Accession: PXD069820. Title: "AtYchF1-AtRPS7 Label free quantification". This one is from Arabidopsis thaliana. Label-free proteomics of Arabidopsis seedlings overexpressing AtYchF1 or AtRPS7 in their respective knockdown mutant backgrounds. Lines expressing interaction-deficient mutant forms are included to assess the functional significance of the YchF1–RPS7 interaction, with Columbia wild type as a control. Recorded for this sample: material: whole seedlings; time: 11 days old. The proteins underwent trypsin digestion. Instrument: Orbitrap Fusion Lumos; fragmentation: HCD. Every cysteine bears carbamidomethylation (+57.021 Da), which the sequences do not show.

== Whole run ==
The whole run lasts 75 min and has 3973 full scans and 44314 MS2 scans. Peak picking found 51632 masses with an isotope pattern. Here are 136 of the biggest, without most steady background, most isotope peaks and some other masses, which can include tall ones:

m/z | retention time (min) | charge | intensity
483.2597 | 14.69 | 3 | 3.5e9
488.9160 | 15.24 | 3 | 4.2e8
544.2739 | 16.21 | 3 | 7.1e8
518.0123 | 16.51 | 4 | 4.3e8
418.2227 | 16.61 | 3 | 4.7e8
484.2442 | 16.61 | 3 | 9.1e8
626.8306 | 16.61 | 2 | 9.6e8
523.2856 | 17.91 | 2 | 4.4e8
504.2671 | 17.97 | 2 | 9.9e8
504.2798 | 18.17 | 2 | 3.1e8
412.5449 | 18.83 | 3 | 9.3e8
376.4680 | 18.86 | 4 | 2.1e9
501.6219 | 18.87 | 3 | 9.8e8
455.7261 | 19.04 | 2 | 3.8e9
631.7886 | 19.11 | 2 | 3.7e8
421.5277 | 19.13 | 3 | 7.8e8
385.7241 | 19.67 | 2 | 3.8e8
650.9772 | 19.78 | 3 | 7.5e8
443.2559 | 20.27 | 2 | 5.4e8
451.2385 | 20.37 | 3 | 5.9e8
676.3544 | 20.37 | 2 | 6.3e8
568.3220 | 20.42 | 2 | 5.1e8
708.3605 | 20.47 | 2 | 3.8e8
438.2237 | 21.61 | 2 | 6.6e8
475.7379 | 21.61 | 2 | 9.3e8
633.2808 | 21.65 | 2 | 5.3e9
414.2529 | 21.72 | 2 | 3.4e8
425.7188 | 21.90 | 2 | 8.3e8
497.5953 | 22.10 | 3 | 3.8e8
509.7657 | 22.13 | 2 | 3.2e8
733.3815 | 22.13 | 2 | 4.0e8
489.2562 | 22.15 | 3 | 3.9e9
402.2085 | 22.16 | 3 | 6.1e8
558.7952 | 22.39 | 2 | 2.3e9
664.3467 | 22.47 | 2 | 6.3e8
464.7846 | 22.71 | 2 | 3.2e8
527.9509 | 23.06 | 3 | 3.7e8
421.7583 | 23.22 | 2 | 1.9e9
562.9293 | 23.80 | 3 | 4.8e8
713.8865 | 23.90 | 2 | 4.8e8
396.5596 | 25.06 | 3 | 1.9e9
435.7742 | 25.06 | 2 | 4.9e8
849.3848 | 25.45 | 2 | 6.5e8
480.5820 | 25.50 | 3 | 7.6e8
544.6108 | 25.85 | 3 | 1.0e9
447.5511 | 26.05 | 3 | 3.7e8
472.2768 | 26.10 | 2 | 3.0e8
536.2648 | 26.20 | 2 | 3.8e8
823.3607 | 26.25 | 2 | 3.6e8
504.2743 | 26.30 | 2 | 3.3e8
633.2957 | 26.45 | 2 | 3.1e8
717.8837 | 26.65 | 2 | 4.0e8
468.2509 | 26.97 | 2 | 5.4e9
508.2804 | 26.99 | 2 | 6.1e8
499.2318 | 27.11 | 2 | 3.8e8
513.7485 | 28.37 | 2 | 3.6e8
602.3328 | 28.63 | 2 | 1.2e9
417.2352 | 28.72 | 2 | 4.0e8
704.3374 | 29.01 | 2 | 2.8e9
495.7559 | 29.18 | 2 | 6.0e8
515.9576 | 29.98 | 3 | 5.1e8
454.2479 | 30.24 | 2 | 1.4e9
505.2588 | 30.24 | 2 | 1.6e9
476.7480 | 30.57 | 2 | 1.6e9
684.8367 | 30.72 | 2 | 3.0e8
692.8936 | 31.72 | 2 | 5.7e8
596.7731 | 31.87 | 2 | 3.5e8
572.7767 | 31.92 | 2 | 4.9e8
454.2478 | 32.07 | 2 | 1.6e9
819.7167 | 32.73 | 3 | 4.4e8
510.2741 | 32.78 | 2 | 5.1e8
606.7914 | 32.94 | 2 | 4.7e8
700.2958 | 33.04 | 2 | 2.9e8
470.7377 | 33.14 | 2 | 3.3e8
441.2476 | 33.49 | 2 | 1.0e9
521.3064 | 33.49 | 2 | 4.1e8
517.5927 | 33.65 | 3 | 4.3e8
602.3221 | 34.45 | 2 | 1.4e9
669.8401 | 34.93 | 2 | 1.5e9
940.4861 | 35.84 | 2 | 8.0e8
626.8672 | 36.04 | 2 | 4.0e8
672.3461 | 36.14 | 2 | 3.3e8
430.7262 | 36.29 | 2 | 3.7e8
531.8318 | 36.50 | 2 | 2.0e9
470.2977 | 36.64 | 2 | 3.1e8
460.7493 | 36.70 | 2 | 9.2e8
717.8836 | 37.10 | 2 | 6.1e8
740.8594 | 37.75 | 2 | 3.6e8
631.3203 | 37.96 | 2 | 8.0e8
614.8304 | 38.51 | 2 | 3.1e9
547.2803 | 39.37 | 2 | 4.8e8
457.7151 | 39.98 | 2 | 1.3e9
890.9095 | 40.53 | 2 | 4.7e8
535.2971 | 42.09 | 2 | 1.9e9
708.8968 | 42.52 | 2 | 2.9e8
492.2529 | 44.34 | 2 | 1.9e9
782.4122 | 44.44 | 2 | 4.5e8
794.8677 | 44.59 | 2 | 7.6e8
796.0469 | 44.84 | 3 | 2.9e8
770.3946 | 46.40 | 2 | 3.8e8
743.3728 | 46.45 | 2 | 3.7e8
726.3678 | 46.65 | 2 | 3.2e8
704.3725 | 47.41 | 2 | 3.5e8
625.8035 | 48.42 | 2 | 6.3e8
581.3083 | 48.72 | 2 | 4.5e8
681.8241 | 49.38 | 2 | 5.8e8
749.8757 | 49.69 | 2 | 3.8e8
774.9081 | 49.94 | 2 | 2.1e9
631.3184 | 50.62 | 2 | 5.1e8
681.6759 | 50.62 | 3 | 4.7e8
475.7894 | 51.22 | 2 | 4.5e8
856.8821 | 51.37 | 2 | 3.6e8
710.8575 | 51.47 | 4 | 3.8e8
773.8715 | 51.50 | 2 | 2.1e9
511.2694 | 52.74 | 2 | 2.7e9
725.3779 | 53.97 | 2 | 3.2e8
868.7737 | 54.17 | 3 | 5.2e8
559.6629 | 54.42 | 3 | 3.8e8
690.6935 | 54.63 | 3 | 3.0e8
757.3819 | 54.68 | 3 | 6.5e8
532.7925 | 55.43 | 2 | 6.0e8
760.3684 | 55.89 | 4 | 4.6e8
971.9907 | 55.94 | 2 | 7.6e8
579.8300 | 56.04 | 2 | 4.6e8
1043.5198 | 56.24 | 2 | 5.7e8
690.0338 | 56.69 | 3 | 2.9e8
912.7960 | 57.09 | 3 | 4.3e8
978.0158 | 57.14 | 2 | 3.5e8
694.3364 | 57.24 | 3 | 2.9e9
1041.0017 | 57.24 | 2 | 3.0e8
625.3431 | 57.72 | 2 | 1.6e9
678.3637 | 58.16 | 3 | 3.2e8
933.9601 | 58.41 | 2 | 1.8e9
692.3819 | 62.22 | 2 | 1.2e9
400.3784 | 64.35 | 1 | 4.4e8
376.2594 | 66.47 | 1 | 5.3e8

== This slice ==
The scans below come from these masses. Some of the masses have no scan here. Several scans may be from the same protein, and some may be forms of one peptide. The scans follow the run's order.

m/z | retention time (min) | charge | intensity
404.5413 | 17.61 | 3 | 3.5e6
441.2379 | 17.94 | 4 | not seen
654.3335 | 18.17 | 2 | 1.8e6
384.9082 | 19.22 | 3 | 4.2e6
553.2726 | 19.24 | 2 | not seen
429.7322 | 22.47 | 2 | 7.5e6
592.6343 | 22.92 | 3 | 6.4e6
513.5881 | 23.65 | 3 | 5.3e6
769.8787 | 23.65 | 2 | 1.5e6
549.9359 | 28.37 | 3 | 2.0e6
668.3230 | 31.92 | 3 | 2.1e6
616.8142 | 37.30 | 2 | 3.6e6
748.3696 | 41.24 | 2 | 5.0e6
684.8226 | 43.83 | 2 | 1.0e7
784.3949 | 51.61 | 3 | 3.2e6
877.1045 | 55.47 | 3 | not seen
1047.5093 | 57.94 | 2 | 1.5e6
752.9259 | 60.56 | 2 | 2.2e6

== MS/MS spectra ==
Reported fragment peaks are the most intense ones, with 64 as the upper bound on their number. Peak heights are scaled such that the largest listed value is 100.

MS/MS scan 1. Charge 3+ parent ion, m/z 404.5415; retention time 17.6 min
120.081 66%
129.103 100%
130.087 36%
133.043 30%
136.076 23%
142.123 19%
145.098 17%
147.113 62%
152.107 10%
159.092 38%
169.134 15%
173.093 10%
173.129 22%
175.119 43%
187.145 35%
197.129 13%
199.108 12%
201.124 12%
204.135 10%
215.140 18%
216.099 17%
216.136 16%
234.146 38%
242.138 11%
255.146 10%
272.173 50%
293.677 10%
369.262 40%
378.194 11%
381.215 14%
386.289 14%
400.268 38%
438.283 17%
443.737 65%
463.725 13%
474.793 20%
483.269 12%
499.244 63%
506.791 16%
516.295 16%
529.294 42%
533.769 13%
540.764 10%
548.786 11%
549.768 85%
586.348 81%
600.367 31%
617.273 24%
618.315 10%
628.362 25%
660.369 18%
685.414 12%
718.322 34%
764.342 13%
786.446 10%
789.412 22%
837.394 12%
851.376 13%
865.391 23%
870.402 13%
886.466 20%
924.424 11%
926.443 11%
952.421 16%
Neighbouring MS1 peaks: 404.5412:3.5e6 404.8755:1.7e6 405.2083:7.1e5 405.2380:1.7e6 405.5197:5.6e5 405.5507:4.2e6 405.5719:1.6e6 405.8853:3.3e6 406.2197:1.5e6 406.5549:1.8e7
Matched peaks: [(120.081, "imm(F)"), (129.103, "y1-H2O"), (130.087, "y1-NH3"), (147.113, "y1"), (187.145, "a2"), (197.129, "b2-H2O"), (215.140, "b2"), (216.136, "y2-H2O"), (234.146, "y2"), (381.215, "y3"), (463.725, "y7++"), (499.244, "y8++"), (540.764, "y9-H2O++"), (549.768, "y9++"), (926.443, "y7")]
Best match: LTAMREEFSK
Confidence: 0.99

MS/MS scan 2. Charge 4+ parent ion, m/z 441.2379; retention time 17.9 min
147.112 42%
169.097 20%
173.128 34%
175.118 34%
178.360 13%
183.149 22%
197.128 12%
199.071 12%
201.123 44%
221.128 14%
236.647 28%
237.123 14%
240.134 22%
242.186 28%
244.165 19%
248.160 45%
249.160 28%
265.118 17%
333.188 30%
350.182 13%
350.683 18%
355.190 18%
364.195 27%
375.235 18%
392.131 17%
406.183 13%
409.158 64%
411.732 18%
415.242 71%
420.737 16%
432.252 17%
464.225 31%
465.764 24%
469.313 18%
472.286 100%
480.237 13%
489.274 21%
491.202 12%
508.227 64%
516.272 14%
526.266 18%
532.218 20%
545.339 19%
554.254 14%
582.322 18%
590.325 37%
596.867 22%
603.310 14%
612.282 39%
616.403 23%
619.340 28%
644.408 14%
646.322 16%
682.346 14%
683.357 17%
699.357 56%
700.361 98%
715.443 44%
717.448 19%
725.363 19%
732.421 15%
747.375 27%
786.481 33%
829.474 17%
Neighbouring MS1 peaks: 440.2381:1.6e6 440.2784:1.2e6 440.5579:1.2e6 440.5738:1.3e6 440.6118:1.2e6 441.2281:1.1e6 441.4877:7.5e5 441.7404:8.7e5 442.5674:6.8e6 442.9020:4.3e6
Matched peaks: [(175.118, "y1"), (236.647, "y4++"), (375.235, "y3"), (472.286, "y4"), (516.272, "y12+++"), (619.340, "y10-NH3++")]
Best match: SKYEHQEFLKPSLR
Confidence: 0.90

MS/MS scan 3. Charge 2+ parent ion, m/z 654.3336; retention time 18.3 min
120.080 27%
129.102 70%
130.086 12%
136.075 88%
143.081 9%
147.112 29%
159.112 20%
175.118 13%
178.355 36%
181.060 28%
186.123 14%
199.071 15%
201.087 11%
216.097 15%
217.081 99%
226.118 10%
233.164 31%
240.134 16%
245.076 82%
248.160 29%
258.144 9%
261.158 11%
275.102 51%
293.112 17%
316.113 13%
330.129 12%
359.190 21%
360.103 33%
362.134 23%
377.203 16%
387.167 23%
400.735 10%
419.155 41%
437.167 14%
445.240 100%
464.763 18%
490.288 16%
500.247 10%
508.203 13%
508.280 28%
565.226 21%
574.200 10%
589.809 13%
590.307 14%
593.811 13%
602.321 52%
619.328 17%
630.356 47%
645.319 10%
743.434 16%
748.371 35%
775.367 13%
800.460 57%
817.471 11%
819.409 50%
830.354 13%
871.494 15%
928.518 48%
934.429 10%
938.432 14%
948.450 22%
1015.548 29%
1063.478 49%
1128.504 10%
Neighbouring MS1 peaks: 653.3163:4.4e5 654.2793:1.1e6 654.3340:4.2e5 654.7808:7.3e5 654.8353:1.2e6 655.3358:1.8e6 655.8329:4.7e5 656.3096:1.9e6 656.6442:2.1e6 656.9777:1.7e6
Matched peaks: [(129.102, "y1-H2O"), (130.086, "y1-NH3"), (136.075, "imm(Y)"), (147.112, "y1"), (186.123, "y2-H2O"), (216.097, "SGA internal"), (275.102, "b2-H2O"), (293.112, "b2"), (362.134, "b3-H2O"), (400.735, "y9++"), (419.155, "b4-H2O"), (437.167, "b4"), (445.240, "y5"), (464.763, "y11++"), (500.247, "b11-H2O++"), (508.203, "b5"), (508.280, "y12++"), (565.226, "b6"), (589.809, "y13++"), (590.307, "y13++ M+1"), (630.356, "y7"), (645.319, "precursor-H2O++"), (743.434, "y8"), (800.460, "y9"), (871.494, "y10"), (928.518, "y11"), (1015.548, "y12")]
Best match: [Acetyl]-SYSGAGLGKPGSGK
Confidence: 0.99
Apparently also in the isolation window: DEDEAEEIETK (2+, m/z 654.28): b2 245.076, y2 248.160, b3 360.103, y3 377.203, y4 490.288, y5 619.328, y6 748.371, y7 819.409, y8 948.450, y9 1063.478

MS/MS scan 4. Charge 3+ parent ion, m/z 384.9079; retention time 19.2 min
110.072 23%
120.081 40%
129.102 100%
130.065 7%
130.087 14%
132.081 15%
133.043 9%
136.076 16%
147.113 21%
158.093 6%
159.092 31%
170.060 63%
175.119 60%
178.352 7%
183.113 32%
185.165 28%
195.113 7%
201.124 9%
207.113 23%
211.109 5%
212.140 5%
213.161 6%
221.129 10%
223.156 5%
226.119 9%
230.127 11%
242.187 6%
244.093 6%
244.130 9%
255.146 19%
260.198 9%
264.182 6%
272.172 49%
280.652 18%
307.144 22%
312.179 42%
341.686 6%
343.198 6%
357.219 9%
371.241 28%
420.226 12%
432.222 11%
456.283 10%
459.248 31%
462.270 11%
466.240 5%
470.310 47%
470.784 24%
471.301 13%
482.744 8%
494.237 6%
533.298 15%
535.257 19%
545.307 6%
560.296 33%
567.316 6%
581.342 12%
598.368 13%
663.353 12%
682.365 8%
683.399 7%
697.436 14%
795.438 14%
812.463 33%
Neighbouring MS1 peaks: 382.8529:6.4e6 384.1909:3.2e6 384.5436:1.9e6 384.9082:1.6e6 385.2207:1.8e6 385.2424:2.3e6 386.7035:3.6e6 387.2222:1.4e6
Matched peaks: [(158.093, "y1-NH3"), (175.119, "y1"), (185.165, "a2"), (213.161, "b2"), (255.146, "y2-NH3"), (272.172, "y2"), (343.198, "KDV internal"), (371.241, "y3"), (456.283, "b4"), (462.270, "y8-NH3++"), (470.310, "y4"), (470.784, "y8++"), (581.342, "y5-NH3"), (598.368, "y5"), (697.436, "y6"), (795.438, "y7-NH3"), (812.463, "y7")]
Best match: VIKDVQVVPR
Confidence: 0.99

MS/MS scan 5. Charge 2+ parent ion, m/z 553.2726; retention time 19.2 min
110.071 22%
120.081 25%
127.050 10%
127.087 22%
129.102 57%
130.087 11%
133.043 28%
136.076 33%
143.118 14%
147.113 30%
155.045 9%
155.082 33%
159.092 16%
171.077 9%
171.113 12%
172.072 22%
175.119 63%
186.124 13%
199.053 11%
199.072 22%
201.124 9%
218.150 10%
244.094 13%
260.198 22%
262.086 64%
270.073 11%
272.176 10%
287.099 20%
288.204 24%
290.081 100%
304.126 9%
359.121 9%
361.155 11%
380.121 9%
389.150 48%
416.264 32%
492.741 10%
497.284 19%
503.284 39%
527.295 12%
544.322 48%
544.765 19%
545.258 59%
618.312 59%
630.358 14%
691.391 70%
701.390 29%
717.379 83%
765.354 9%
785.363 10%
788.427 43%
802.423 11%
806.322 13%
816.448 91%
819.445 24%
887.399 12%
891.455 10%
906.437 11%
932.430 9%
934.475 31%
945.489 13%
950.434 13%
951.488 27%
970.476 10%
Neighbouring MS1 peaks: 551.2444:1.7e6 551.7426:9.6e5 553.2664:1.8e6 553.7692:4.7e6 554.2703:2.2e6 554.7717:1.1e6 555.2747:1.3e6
Matched peaks: [(120.081, "imm(F)"), (155.045, "b2-NH3"), (172.072, "b2"), (175.119, "y1"), (270.073, "b3-NH3"), (287.099, "b3"), (288.204, "y2"), (416.264, "y3"), (527.295, "y4-NH3"), (544.322, "y4"), (544.765, "precursor-NH3++"), (691.391, "y5"), (802.423, "y6-NH3"), (819.445, "y6"), (934.475, "y7")]
Best match: GNDQFQQLR
Confidence: 0.99
Apparently also in the isolation window: CEVVDGGELK (2+, m/z 553.27): y1 147.113, y2 260.198, b2 290.081, b3 389.150, y5 503.284, y6 618.312, y7 717.379, y8 816.448, y9 945.489

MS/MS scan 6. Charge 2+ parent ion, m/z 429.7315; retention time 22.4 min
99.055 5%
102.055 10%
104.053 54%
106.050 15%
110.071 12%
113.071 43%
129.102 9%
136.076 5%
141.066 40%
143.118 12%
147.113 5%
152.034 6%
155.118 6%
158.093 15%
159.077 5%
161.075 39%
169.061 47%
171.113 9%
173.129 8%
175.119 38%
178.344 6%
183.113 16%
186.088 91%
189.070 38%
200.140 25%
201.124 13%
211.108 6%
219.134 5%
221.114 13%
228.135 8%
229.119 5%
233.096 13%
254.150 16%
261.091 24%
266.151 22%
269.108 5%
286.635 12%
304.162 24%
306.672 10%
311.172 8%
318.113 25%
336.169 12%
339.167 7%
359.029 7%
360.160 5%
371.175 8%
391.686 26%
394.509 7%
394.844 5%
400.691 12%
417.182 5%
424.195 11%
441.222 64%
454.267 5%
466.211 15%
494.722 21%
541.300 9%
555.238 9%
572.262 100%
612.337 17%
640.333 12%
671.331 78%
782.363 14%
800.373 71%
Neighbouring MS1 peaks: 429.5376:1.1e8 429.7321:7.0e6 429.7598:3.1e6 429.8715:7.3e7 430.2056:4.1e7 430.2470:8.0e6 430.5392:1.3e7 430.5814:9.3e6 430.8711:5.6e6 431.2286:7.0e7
Matched peaks: nothing assigned
Best match: unknown

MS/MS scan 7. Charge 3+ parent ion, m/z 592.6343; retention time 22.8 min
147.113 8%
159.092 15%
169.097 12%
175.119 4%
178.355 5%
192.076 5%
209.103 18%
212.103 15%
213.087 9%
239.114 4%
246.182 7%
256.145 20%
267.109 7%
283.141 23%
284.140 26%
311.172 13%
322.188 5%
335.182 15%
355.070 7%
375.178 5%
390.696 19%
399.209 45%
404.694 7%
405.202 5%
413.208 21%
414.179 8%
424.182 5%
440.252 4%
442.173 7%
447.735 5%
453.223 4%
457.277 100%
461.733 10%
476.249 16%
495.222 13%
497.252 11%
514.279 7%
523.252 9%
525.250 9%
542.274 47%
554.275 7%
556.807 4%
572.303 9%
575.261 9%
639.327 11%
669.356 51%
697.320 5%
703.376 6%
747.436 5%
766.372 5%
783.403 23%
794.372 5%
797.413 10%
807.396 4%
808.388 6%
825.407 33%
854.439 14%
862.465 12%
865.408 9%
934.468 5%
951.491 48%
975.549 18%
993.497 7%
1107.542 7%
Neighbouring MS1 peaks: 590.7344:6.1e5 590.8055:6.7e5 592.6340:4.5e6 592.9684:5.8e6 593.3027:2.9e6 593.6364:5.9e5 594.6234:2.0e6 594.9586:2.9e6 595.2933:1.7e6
Matched peaks: [(147.113, "y1"), (159.092, "imm(W)"), (169.097, "PA internal"), (212.103, "NP internal"), (213.087, "PD internal"), (239.114, "EH-CO internal"), (246.182, "y2"), (256.145, "PW-CO internal"), (267.109, "EH internal"), (283.141, "PAN internal"), (284.140, "PW internal"), (311.172, "PNV internal"), (335.182, "y6++"), (404.694, "b6-NH3++"), (413.208, "b6++"), (414.179, "FEH internal"), (424.182, "NPDP internal"), (440.252, "y4-NH3"), (453.223, "b7-NH3++"), (457.277, "y4"), (461.733, "b7++"), (476.249, "y9++"), (495.222, "PANPD internal"), (497.252, "b8++"), (514.279, "a4"), (523.252, "PDPNV internal"), (525.250, "b4-NH3"), (542.274, "b4"), (554.275, "b9++"), (572.303, "y5"), (639.327, "b5"), (669.356, "y6"), (766.372, "y7-NH3"), (783.403, "y7"), (797.413, "a6"), (807.396, "b6-H2O"), (825.407, "b6"), (854.439, "y8"), (934.468, "y9-NH3"), (951.491, "y9"), (993.497, "b8"), (1107.542, "b9")]
Best match: KFEHPWPANPDPNVK
Confidence: 0.99

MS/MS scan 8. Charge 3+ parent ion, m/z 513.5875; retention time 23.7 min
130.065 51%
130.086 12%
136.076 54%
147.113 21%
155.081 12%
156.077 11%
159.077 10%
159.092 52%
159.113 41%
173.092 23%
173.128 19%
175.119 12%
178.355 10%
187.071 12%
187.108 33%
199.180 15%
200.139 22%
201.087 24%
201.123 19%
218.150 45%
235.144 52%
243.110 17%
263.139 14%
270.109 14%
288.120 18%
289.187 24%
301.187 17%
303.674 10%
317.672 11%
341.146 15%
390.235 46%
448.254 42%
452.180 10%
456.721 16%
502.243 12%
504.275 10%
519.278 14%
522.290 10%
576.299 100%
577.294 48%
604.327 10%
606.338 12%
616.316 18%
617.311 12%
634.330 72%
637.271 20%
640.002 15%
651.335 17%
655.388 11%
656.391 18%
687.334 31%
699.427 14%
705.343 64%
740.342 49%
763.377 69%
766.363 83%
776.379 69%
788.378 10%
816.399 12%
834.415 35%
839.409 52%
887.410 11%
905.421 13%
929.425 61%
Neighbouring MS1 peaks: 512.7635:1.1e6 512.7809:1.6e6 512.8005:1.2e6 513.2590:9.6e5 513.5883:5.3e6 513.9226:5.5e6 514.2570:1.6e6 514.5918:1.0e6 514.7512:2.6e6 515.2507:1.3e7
Matched peaks: [(155.081, "TA-H2O internal"), (159.077, "EG-CO internal"), (159.092, "imm(W)"), (173.092, "TA internal"), (187.071, "EG internal"), (187.108, "y4-NH3++"), (200.139, "y2-H2O"), (201.087, "EA internal"), (201.123, "y2-NH3"), (218.150, "y2"), (270.109, "GET-H2O internal"), (288.120, "GET internal"), (289.187, "y3"), (301.187, "b3"), (317.672, "b5++"), (390.235, "y4"), (448.254, "b4"), (519.278, "y5"), (576.299, "y6"), (606.338, "a5"), (617.311, "b5-NH3"), (634.330, "b5"), (687.334, "y7-H2O"), (705.343, "y7"), (763.377, "b6"), (776.379, "y8"), (816.399, "b7-H2O"), (834.415, "b7"), (887.410, "y9-H2O"), (905.421, "y9")]
Best match: KTAFWEAEGETAKA
Confidence: 0.99

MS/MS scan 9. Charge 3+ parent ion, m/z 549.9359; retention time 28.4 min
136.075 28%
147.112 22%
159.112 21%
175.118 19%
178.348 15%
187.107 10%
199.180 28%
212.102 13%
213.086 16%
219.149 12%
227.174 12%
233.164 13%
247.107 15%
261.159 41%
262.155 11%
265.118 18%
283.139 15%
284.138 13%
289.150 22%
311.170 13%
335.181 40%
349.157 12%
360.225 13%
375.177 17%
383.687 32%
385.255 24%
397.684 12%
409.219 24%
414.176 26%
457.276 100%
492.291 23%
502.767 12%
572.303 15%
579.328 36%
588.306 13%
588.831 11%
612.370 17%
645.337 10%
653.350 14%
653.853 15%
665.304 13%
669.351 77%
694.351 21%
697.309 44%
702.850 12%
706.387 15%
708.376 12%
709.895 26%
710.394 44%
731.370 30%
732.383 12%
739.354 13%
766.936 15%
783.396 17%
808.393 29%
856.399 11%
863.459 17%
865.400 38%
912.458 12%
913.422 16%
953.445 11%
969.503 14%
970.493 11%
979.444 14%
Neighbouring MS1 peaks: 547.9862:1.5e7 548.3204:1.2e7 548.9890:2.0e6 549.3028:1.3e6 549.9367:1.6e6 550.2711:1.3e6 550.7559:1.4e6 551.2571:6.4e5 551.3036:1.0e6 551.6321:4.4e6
Relative to scan 7, the neutral mass is about 128.10 Da lighter. The peaks in common include that scan's y1, y4, y5, y6, y6++ and y7. Shifted by that mass, divided by the ion's charge: scan 7's b4 to 414.176 (b3 here), b6 to 697.309 (b5 here), b6++ to 349.157 (b5++ here), b7++ to 397.684 (b6++ here), b8 to 865.400 (b7 here).
Matched peaks: [(147.112, "y1"), (283.139, "PAN internal"), (311.170, "PNV internal"), (335.181, "y6++"), (349.157, "b5++"), (360.225, "y3"), (383.687, "y7-NH3++"), (397.684, "b6++"), (414.176, "b3"), (457.276, "y4"), (572.303, "y5"), (669.351, "y6"), (697.309, "b5"), (783.396, "y7"), (865.400, "b7"), (979.444, "b8")]
Best match: FEHPWPANPDPNVK
Confidence: 0.99

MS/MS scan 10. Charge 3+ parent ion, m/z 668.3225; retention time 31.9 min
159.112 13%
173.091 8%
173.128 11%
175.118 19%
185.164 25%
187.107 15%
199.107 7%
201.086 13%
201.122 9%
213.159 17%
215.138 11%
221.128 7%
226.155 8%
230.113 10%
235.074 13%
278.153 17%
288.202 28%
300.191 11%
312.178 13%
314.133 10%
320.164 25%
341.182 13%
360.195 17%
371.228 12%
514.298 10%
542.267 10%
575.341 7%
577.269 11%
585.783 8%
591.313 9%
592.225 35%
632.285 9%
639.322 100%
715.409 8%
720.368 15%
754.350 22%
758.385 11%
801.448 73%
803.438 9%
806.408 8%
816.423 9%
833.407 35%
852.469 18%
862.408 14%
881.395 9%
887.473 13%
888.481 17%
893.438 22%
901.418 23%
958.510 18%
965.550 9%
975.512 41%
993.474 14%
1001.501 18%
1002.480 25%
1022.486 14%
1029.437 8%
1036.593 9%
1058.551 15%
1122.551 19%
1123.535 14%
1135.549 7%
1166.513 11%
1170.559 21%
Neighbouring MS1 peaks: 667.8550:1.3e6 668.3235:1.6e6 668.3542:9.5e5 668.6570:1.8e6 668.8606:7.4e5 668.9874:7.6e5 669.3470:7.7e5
Matched peaks: [(175.118, "y1"), (312.178, "y2"), (314.133, "PTD internal"), (320.164, "y5++"), (542.267, "y4"), (577.269, "y10-NH3++"), (585.783, "y10++"), (592.225, "PTDYD internal"), (639.322, "y5"), (754.350, "y6"), (833.407, "b7"), (881.395, "y15++"), (901.418, "y7"), (1001.501, "b9"), (1002.480, "y8"), (1170.559, "y10")]
Best match: KLPTDYDPATFDPTEHR
Confidence: 0.99
Apparently also in the isolation window: VIM[Oxidation]SSPLSTDLR (2+, m/z 667.85): b2 213.159, y2 288.202, b3 360.195, y5 591.313, y7 801.448, y8 888.481, y9 975.512, y10 1122.551

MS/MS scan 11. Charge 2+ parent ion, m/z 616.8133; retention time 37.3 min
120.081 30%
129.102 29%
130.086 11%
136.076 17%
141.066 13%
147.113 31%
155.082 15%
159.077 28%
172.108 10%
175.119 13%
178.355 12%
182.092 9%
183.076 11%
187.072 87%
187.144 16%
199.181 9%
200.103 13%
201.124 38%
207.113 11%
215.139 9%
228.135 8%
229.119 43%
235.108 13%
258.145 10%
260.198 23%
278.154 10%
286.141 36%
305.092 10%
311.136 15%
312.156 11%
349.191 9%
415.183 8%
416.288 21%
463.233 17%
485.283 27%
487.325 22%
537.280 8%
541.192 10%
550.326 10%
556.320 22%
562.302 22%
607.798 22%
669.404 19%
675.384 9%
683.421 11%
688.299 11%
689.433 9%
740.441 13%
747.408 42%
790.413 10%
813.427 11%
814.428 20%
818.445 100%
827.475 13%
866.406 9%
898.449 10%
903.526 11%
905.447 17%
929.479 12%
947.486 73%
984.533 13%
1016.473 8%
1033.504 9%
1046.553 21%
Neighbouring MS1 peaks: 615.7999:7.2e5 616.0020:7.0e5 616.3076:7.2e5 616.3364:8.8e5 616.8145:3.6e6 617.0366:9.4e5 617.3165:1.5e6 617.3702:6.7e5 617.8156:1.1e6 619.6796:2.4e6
Matched peaks: [(129.102, "y1-H2O"), (130.086, "y1-NH3"), (147.113, "y1"), (159.077, "a2"), (187.072, "b2"), (201.124, "EV-CO internal"), (228.135, "AGV internal"), (229.119, "EV internal"), (258.145, "a3"), (260.198, "y2"), (286.141, "b3"), (415.183, "b4"), (416.288, "y4"), (487.325, "y5"), (747.408, "y7"), (818.445, "y8"), (929.479, "y9-H2O"), (947.486, "y9"), (1046.553, "y10")]
Best match: GEVEAEMAGVLK
Confidence: 0.99

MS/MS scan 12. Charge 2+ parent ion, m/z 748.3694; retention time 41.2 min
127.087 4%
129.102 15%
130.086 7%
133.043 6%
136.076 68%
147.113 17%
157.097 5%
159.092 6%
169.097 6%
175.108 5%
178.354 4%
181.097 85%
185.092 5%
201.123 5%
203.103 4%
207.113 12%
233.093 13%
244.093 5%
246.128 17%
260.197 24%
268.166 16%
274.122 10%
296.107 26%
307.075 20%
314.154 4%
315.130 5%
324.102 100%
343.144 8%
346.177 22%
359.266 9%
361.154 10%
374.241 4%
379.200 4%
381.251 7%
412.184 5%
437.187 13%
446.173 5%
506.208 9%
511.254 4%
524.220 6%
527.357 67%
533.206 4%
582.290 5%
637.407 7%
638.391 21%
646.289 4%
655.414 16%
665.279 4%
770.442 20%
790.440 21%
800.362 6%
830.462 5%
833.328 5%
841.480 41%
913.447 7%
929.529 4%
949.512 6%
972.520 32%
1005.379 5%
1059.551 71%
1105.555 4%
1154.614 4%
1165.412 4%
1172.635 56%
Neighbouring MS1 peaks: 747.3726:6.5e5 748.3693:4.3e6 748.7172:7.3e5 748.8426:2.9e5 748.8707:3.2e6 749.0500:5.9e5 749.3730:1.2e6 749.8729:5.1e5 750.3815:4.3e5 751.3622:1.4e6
Matched peaks: [(129.102, "y1-H2O"), (130.086, "y1-NH3"), (133.043, "imm(C(cam))"), (136.076, "imm(Y)"), (147.113, "y1"), (169.097, "PA internal"), (201.123, "LS internal"), (244.093, "DQ internal"), (246.128, "CL-CO internal"), (260.197, "y2"), (268.166, "PAV internal"), (274.122, "CL internal"), (296.107, "a2"), (315.130, "ADQ internal"), (324.102, "b2"), (343.144, "CLS-H2O internal"), (359.266, "y3"), (361.154, "CLS internal"), (381.251, "PAVL internal"), (412.184, "ADQP internal"), (437.187, "b3"), (446.173, "MADQ internal"), (506.208, "b4-H2O"), (524.220, "b4"), (527.357, "y5"), (638.391, "y6-NH3"), (655.414, "y6"), (770.442, "y7"), (841.480, "y8"), (972.520, "y9"), (1059.551, "y10"), (1172.635, "y11")]
Best match: YCLSMADQPAVLK
Confidence: 0.99

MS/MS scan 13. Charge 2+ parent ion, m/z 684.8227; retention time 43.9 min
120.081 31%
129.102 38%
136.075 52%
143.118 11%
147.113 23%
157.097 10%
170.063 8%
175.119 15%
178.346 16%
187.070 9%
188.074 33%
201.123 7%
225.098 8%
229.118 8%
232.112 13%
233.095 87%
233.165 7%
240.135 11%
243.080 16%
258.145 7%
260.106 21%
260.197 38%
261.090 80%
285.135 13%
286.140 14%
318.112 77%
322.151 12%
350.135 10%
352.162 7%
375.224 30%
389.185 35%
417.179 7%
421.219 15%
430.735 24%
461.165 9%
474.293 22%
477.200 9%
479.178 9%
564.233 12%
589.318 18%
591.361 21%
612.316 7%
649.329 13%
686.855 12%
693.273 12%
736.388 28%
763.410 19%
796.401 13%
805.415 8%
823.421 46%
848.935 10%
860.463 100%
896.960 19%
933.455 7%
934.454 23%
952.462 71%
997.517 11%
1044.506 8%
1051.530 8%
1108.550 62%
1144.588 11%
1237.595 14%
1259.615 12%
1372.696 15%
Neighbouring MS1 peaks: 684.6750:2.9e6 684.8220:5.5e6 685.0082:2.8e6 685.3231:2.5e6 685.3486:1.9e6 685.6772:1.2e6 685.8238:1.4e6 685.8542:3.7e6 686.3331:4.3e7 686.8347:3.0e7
Matched peaks: [(120.081, "imm(F)"), (129.102, "y1-H2O"), (147.113, "y1"), (157.097, "GV internal"), (187.070, "EG internal"), (201.123, "VE-CO internal"), (229.118, "VE internal"), (233.095, "a2"), (243.080, "b2-H2O"), (260.197, "y2"), (261.090, "b2"), (286.140, "EGV internal"), (318.112, "b3"), (350.135, "SFD internal"), (375.224, "y3"), (389.185, "a4"), (417.179, "b4"), (474.293, "y4"), (477.200, "FDVD internal"), (479.178, "ESFD internal"), (589.318, "y5"), (736.388, "y6"), (805.415, "y7-H2O"), (823.421, "y7"), (934.454, "y8-H2O"), (952.462, "y8"), (1051.530, "y9"), (1108.550, "y10"), (1237.595, "y11")]
Best match: MEGVESFDVDIK
Confidence: 0.99
Apparently also in the isolation window: VCPSHVLDFHPGDAFVVR (3+, m/z 684.68): y1 175.119, b2 260.106, y5 591.361, y7 763.410, y8 860.463, y9 997.517, y10 1144.588, y11 1259.615, y12 1372.696

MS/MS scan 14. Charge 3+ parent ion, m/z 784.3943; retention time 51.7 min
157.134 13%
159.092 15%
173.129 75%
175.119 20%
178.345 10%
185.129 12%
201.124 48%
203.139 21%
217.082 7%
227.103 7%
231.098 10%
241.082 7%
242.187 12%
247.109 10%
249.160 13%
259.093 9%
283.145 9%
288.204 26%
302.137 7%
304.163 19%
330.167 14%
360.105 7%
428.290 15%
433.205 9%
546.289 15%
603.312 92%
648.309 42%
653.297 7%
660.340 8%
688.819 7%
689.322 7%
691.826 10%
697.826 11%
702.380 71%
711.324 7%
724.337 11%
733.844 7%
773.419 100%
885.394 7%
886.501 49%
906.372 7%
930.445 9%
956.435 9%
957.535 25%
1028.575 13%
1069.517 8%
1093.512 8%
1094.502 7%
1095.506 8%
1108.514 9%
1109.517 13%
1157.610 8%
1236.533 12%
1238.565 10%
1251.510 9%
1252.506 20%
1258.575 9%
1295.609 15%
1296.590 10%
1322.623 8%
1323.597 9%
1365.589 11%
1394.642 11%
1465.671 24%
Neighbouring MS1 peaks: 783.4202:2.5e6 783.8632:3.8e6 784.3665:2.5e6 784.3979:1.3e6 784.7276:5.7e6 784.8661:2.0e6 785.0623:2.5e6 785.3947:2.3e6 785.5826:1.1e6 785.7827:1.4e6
Matched peaks: [(157.134, "AI-CO internal"), (175.119, "y1"), (185.129, "AI internal"), (217.082, "SE internal"), (231.098, "TE internal"), (241.082, "EE-H2O internal"), (242.187, "b2"), (259.093, "EE internal"), (302.137, "TEA internal"), (304.163, "y2"), (330.167, "SEI internal"), (360.105, "DDE internal"), (433.205, "y3"), (546.289, "y4"), (603.312, "y5"), (653.297, "b11-H2O++"), (688.819, "b12-H2O++"), (689.322, "b12-H2O++ M+1"), (697.826, "b12++"), (702.380, "y6"), (724.337, "b13-H2O++"), (773.419, "y7"), (886.501, "y8"), (930.445, "b8"), (957.535, "y9"), (1028.575, "y10"), (1093.512, "b9"), (1157.610, "y11"), (1295.609, "a11"), (1323.597, "b11"), (1394.642, "b12"), (1465.671, "b13")]
Best match: LKSEIDDEYTEAAIAVGLEER
Confidence: 0.99

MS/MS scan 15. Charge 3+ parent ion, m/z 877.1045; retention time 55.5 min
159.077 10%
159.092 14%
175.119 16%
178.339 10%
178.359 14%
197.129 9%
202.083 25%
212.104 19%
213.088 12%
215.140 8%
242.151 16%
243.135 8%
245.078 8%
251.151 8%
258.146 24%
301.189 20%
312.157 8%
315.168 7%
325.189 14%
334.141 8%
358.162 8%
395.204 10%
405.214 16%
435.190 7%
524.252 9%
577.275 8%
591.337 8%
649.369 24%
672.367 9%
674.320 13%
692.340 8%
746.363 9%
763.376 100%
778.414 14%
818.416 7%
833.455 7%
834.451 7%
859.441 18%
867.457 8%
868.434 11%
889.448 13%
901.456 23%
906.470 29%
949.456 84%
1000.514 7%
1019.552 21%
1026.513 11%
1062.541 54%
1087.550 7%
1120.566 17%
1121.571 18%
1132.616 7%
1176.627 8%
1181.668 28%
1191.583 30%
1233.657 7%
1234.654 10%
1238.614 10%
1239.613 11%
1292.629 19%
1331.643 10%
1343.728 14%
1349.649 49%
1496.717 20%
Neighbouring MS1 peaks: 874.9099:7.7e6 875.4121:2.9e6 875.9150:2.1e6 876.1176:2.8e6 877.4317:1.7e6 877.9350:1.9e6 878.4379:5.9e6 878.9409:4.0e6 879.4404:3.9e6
Matched peaks: [(159.092, "imm(W)"), (202.083, "b2"), (315.168, "b3"), (778.414, "y14-H2O++"), (901.456, "y8"), (1000.514, "y9"), (1087.550, "y10"), (1191.583, "b21++")]
Best match: SNLNPVWNEELMLSVPHNYGSVK as its M+2 isotope
Confidence: 0.65

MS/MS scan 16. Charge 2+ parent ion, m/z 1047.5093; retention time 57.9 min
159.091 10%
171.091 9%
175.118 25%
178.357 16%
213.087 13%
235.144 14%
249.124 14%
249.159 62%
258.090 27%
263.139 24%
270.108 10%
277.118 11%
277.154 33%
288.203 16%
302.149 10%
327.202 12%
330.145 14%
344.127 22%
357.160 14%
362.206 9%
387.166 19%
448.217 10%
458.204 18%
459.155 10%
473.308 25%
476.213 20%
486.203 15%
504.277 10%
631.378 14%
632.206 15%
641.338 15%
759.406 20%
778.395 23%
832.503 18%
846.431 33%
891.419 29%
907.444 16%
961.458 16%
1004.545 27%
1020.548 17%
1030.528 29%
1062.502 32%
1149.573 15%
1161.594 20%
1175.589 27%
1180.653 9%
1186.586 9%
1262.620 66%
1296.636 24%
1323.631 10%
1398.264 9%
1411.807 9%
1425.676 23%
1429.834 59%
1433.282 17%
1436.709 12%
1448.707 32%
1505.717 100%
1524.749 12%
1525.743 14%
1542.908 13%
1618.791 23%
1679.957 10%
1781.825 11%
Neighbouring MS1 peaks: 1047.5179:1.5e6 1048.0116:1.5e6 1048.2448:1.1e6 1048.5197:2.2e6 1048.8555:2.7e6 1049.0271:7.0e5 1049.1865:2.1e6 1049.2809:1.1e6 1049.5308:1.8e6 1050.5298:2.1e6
Matched peaks: [(159.091, "imm(W)"), (175.118, "y1"), (249.124, "a2"), (277.118, "b2"), (288.203, "y2"), (330.145, "b3-H2O"), (387.166, "b4-H2O"), (448.217, "a5"), (458.204, "b5-H2O"), (476.213, "b5"), (504.277, "y4"), (846.431, "y7"), (961.458, "y8"), (1062.502, "y9"), (1175.589, "y10"), (1262.620, "y11"), (1448.707, "y12"), (1505.717, "y13"), (1618.791, "y14")]
Best match: EFAGAIGWSLTDNEVSELR
Confidence: 0.99

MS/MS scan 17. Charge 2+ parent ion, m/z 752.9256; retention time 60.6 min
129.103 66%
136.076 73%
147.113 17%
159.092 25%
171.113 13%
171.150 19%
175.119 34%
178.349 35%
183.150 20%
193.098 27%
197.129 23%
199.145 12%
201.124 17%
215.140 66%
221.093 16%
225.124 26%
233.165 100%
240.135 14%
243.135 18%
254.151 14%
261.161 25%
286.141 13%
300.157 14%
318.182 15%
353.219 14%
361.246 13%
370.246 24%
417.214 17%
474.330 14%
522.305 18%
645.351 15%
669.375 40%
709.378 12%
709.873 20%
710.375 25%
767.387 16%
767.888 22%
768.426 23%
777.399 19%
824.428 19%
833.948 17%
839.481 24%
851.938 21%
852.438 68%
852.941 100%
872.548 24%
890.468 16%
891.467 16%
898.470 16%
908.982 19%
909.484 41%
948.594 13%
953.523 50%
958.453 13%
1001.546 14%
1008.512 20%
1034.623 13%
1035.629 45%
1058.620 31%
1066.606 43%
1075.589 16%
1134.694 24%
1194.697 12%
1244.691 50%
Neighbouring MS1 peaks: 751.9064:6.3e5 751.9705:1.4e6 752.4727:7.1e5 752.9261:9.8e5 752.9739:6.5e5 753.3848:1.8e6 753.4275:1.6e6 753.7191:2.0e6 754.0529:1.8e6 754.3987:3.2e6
Matched peaks: [(129.103, "y1-H2O"), (147.113, "y1"), (159.092, "imm(W)"), (233.165, "a2"), (261.161, "b2"), (318.182, "b3"), (361.246, "y3"), (474.330, "y4"), (872.548, "y8"), (1058.620, "y9"), (1244.691, "y11")]
Best match: FIGEWGDIIITLK
Confidence: 0.99

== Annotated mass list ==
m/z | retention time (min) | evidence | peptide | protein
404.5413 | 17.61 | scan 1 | LTAMREEFSK | CAC3
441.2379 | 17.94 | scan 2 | SKYEHQEFLKPSLR | AGD12
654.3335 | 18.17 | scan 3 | [Acetyl]-SYSGAGLGKPGSGK | AGD12
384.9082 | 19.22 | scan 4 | VIKDVQVVPR | F14L17.11
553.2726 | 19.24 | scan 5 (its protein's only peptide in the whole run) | GNDQFQQLR | RAD23A (rests on one peptide)
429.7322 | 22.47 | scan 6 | no label | -
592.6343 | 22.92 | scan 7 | KFEHPWPANPDPNVK | CAC3
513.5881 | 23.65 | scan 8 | KTAFWEAEGETAKA | ATX1
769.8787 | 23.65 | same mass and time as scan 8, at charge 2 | KTAFWEAEGETAKA | ATX1
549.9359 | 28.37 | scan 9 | FEHPWPANPDPNVK | CAC3
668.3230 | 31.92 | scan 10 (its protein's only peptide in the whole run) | KLPTDYDPATFDPTEHR | hypothetical protein (A0A7G2E5D7) (rests on one peptide)
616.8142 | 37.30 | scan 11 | GEVEAEMAGVLK | CAC3
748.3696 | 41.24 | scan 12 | YCLSMADQPAVLK | F14L17.11
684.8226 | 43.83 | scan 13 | MEGVESFDVDIK | ATX1
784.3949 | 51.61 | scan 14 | LKSEIDDEYTEAAIAVGLEER | CAC3
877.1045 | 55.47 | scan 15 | SNLNPVWNEELMLSVPHNYGSVK as its M+2 isotope (uncertain) | AGD12, if the peptide is right
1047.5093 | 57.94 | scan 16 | EFAGAIGWSLTDNEVSELR | At1g06690
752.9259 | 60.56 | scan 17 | FIGEWGDIIITLK | F14L17.11

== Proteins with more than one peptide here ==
- Scans 1, 7, 9, 11 and 14: 5 peptides of Acetyl-coenzyme A carboxylase carboxyl transferase subunit alpha, chloroplastic (CAC3, Q9LD43). These scans cover residues 62-76, 470-500 and 610-621 of its 769 residues.
- Scans 2 and 3: 2 peptides of ADP-ribosylation factor GTPase-activating protein AGD12 (AGD12, Q9FVJ3). These scans cover residues 2-15 and 122-135 of its 337 residues. Scan 15 may belong here too.
- Scans 4, 12 and 17: 3 peptides of F14L17.11 protein (F14L17.11, Q9M9S8). These scans cover residues 371-393 and 412-424 of its 431 residues.
- Scans 8 and 13: 2 peptides of Copper transport protein ATX1 (ATX1, Q94BT9). These scans cover residues 27-38 and 63-76 of its 76 residues.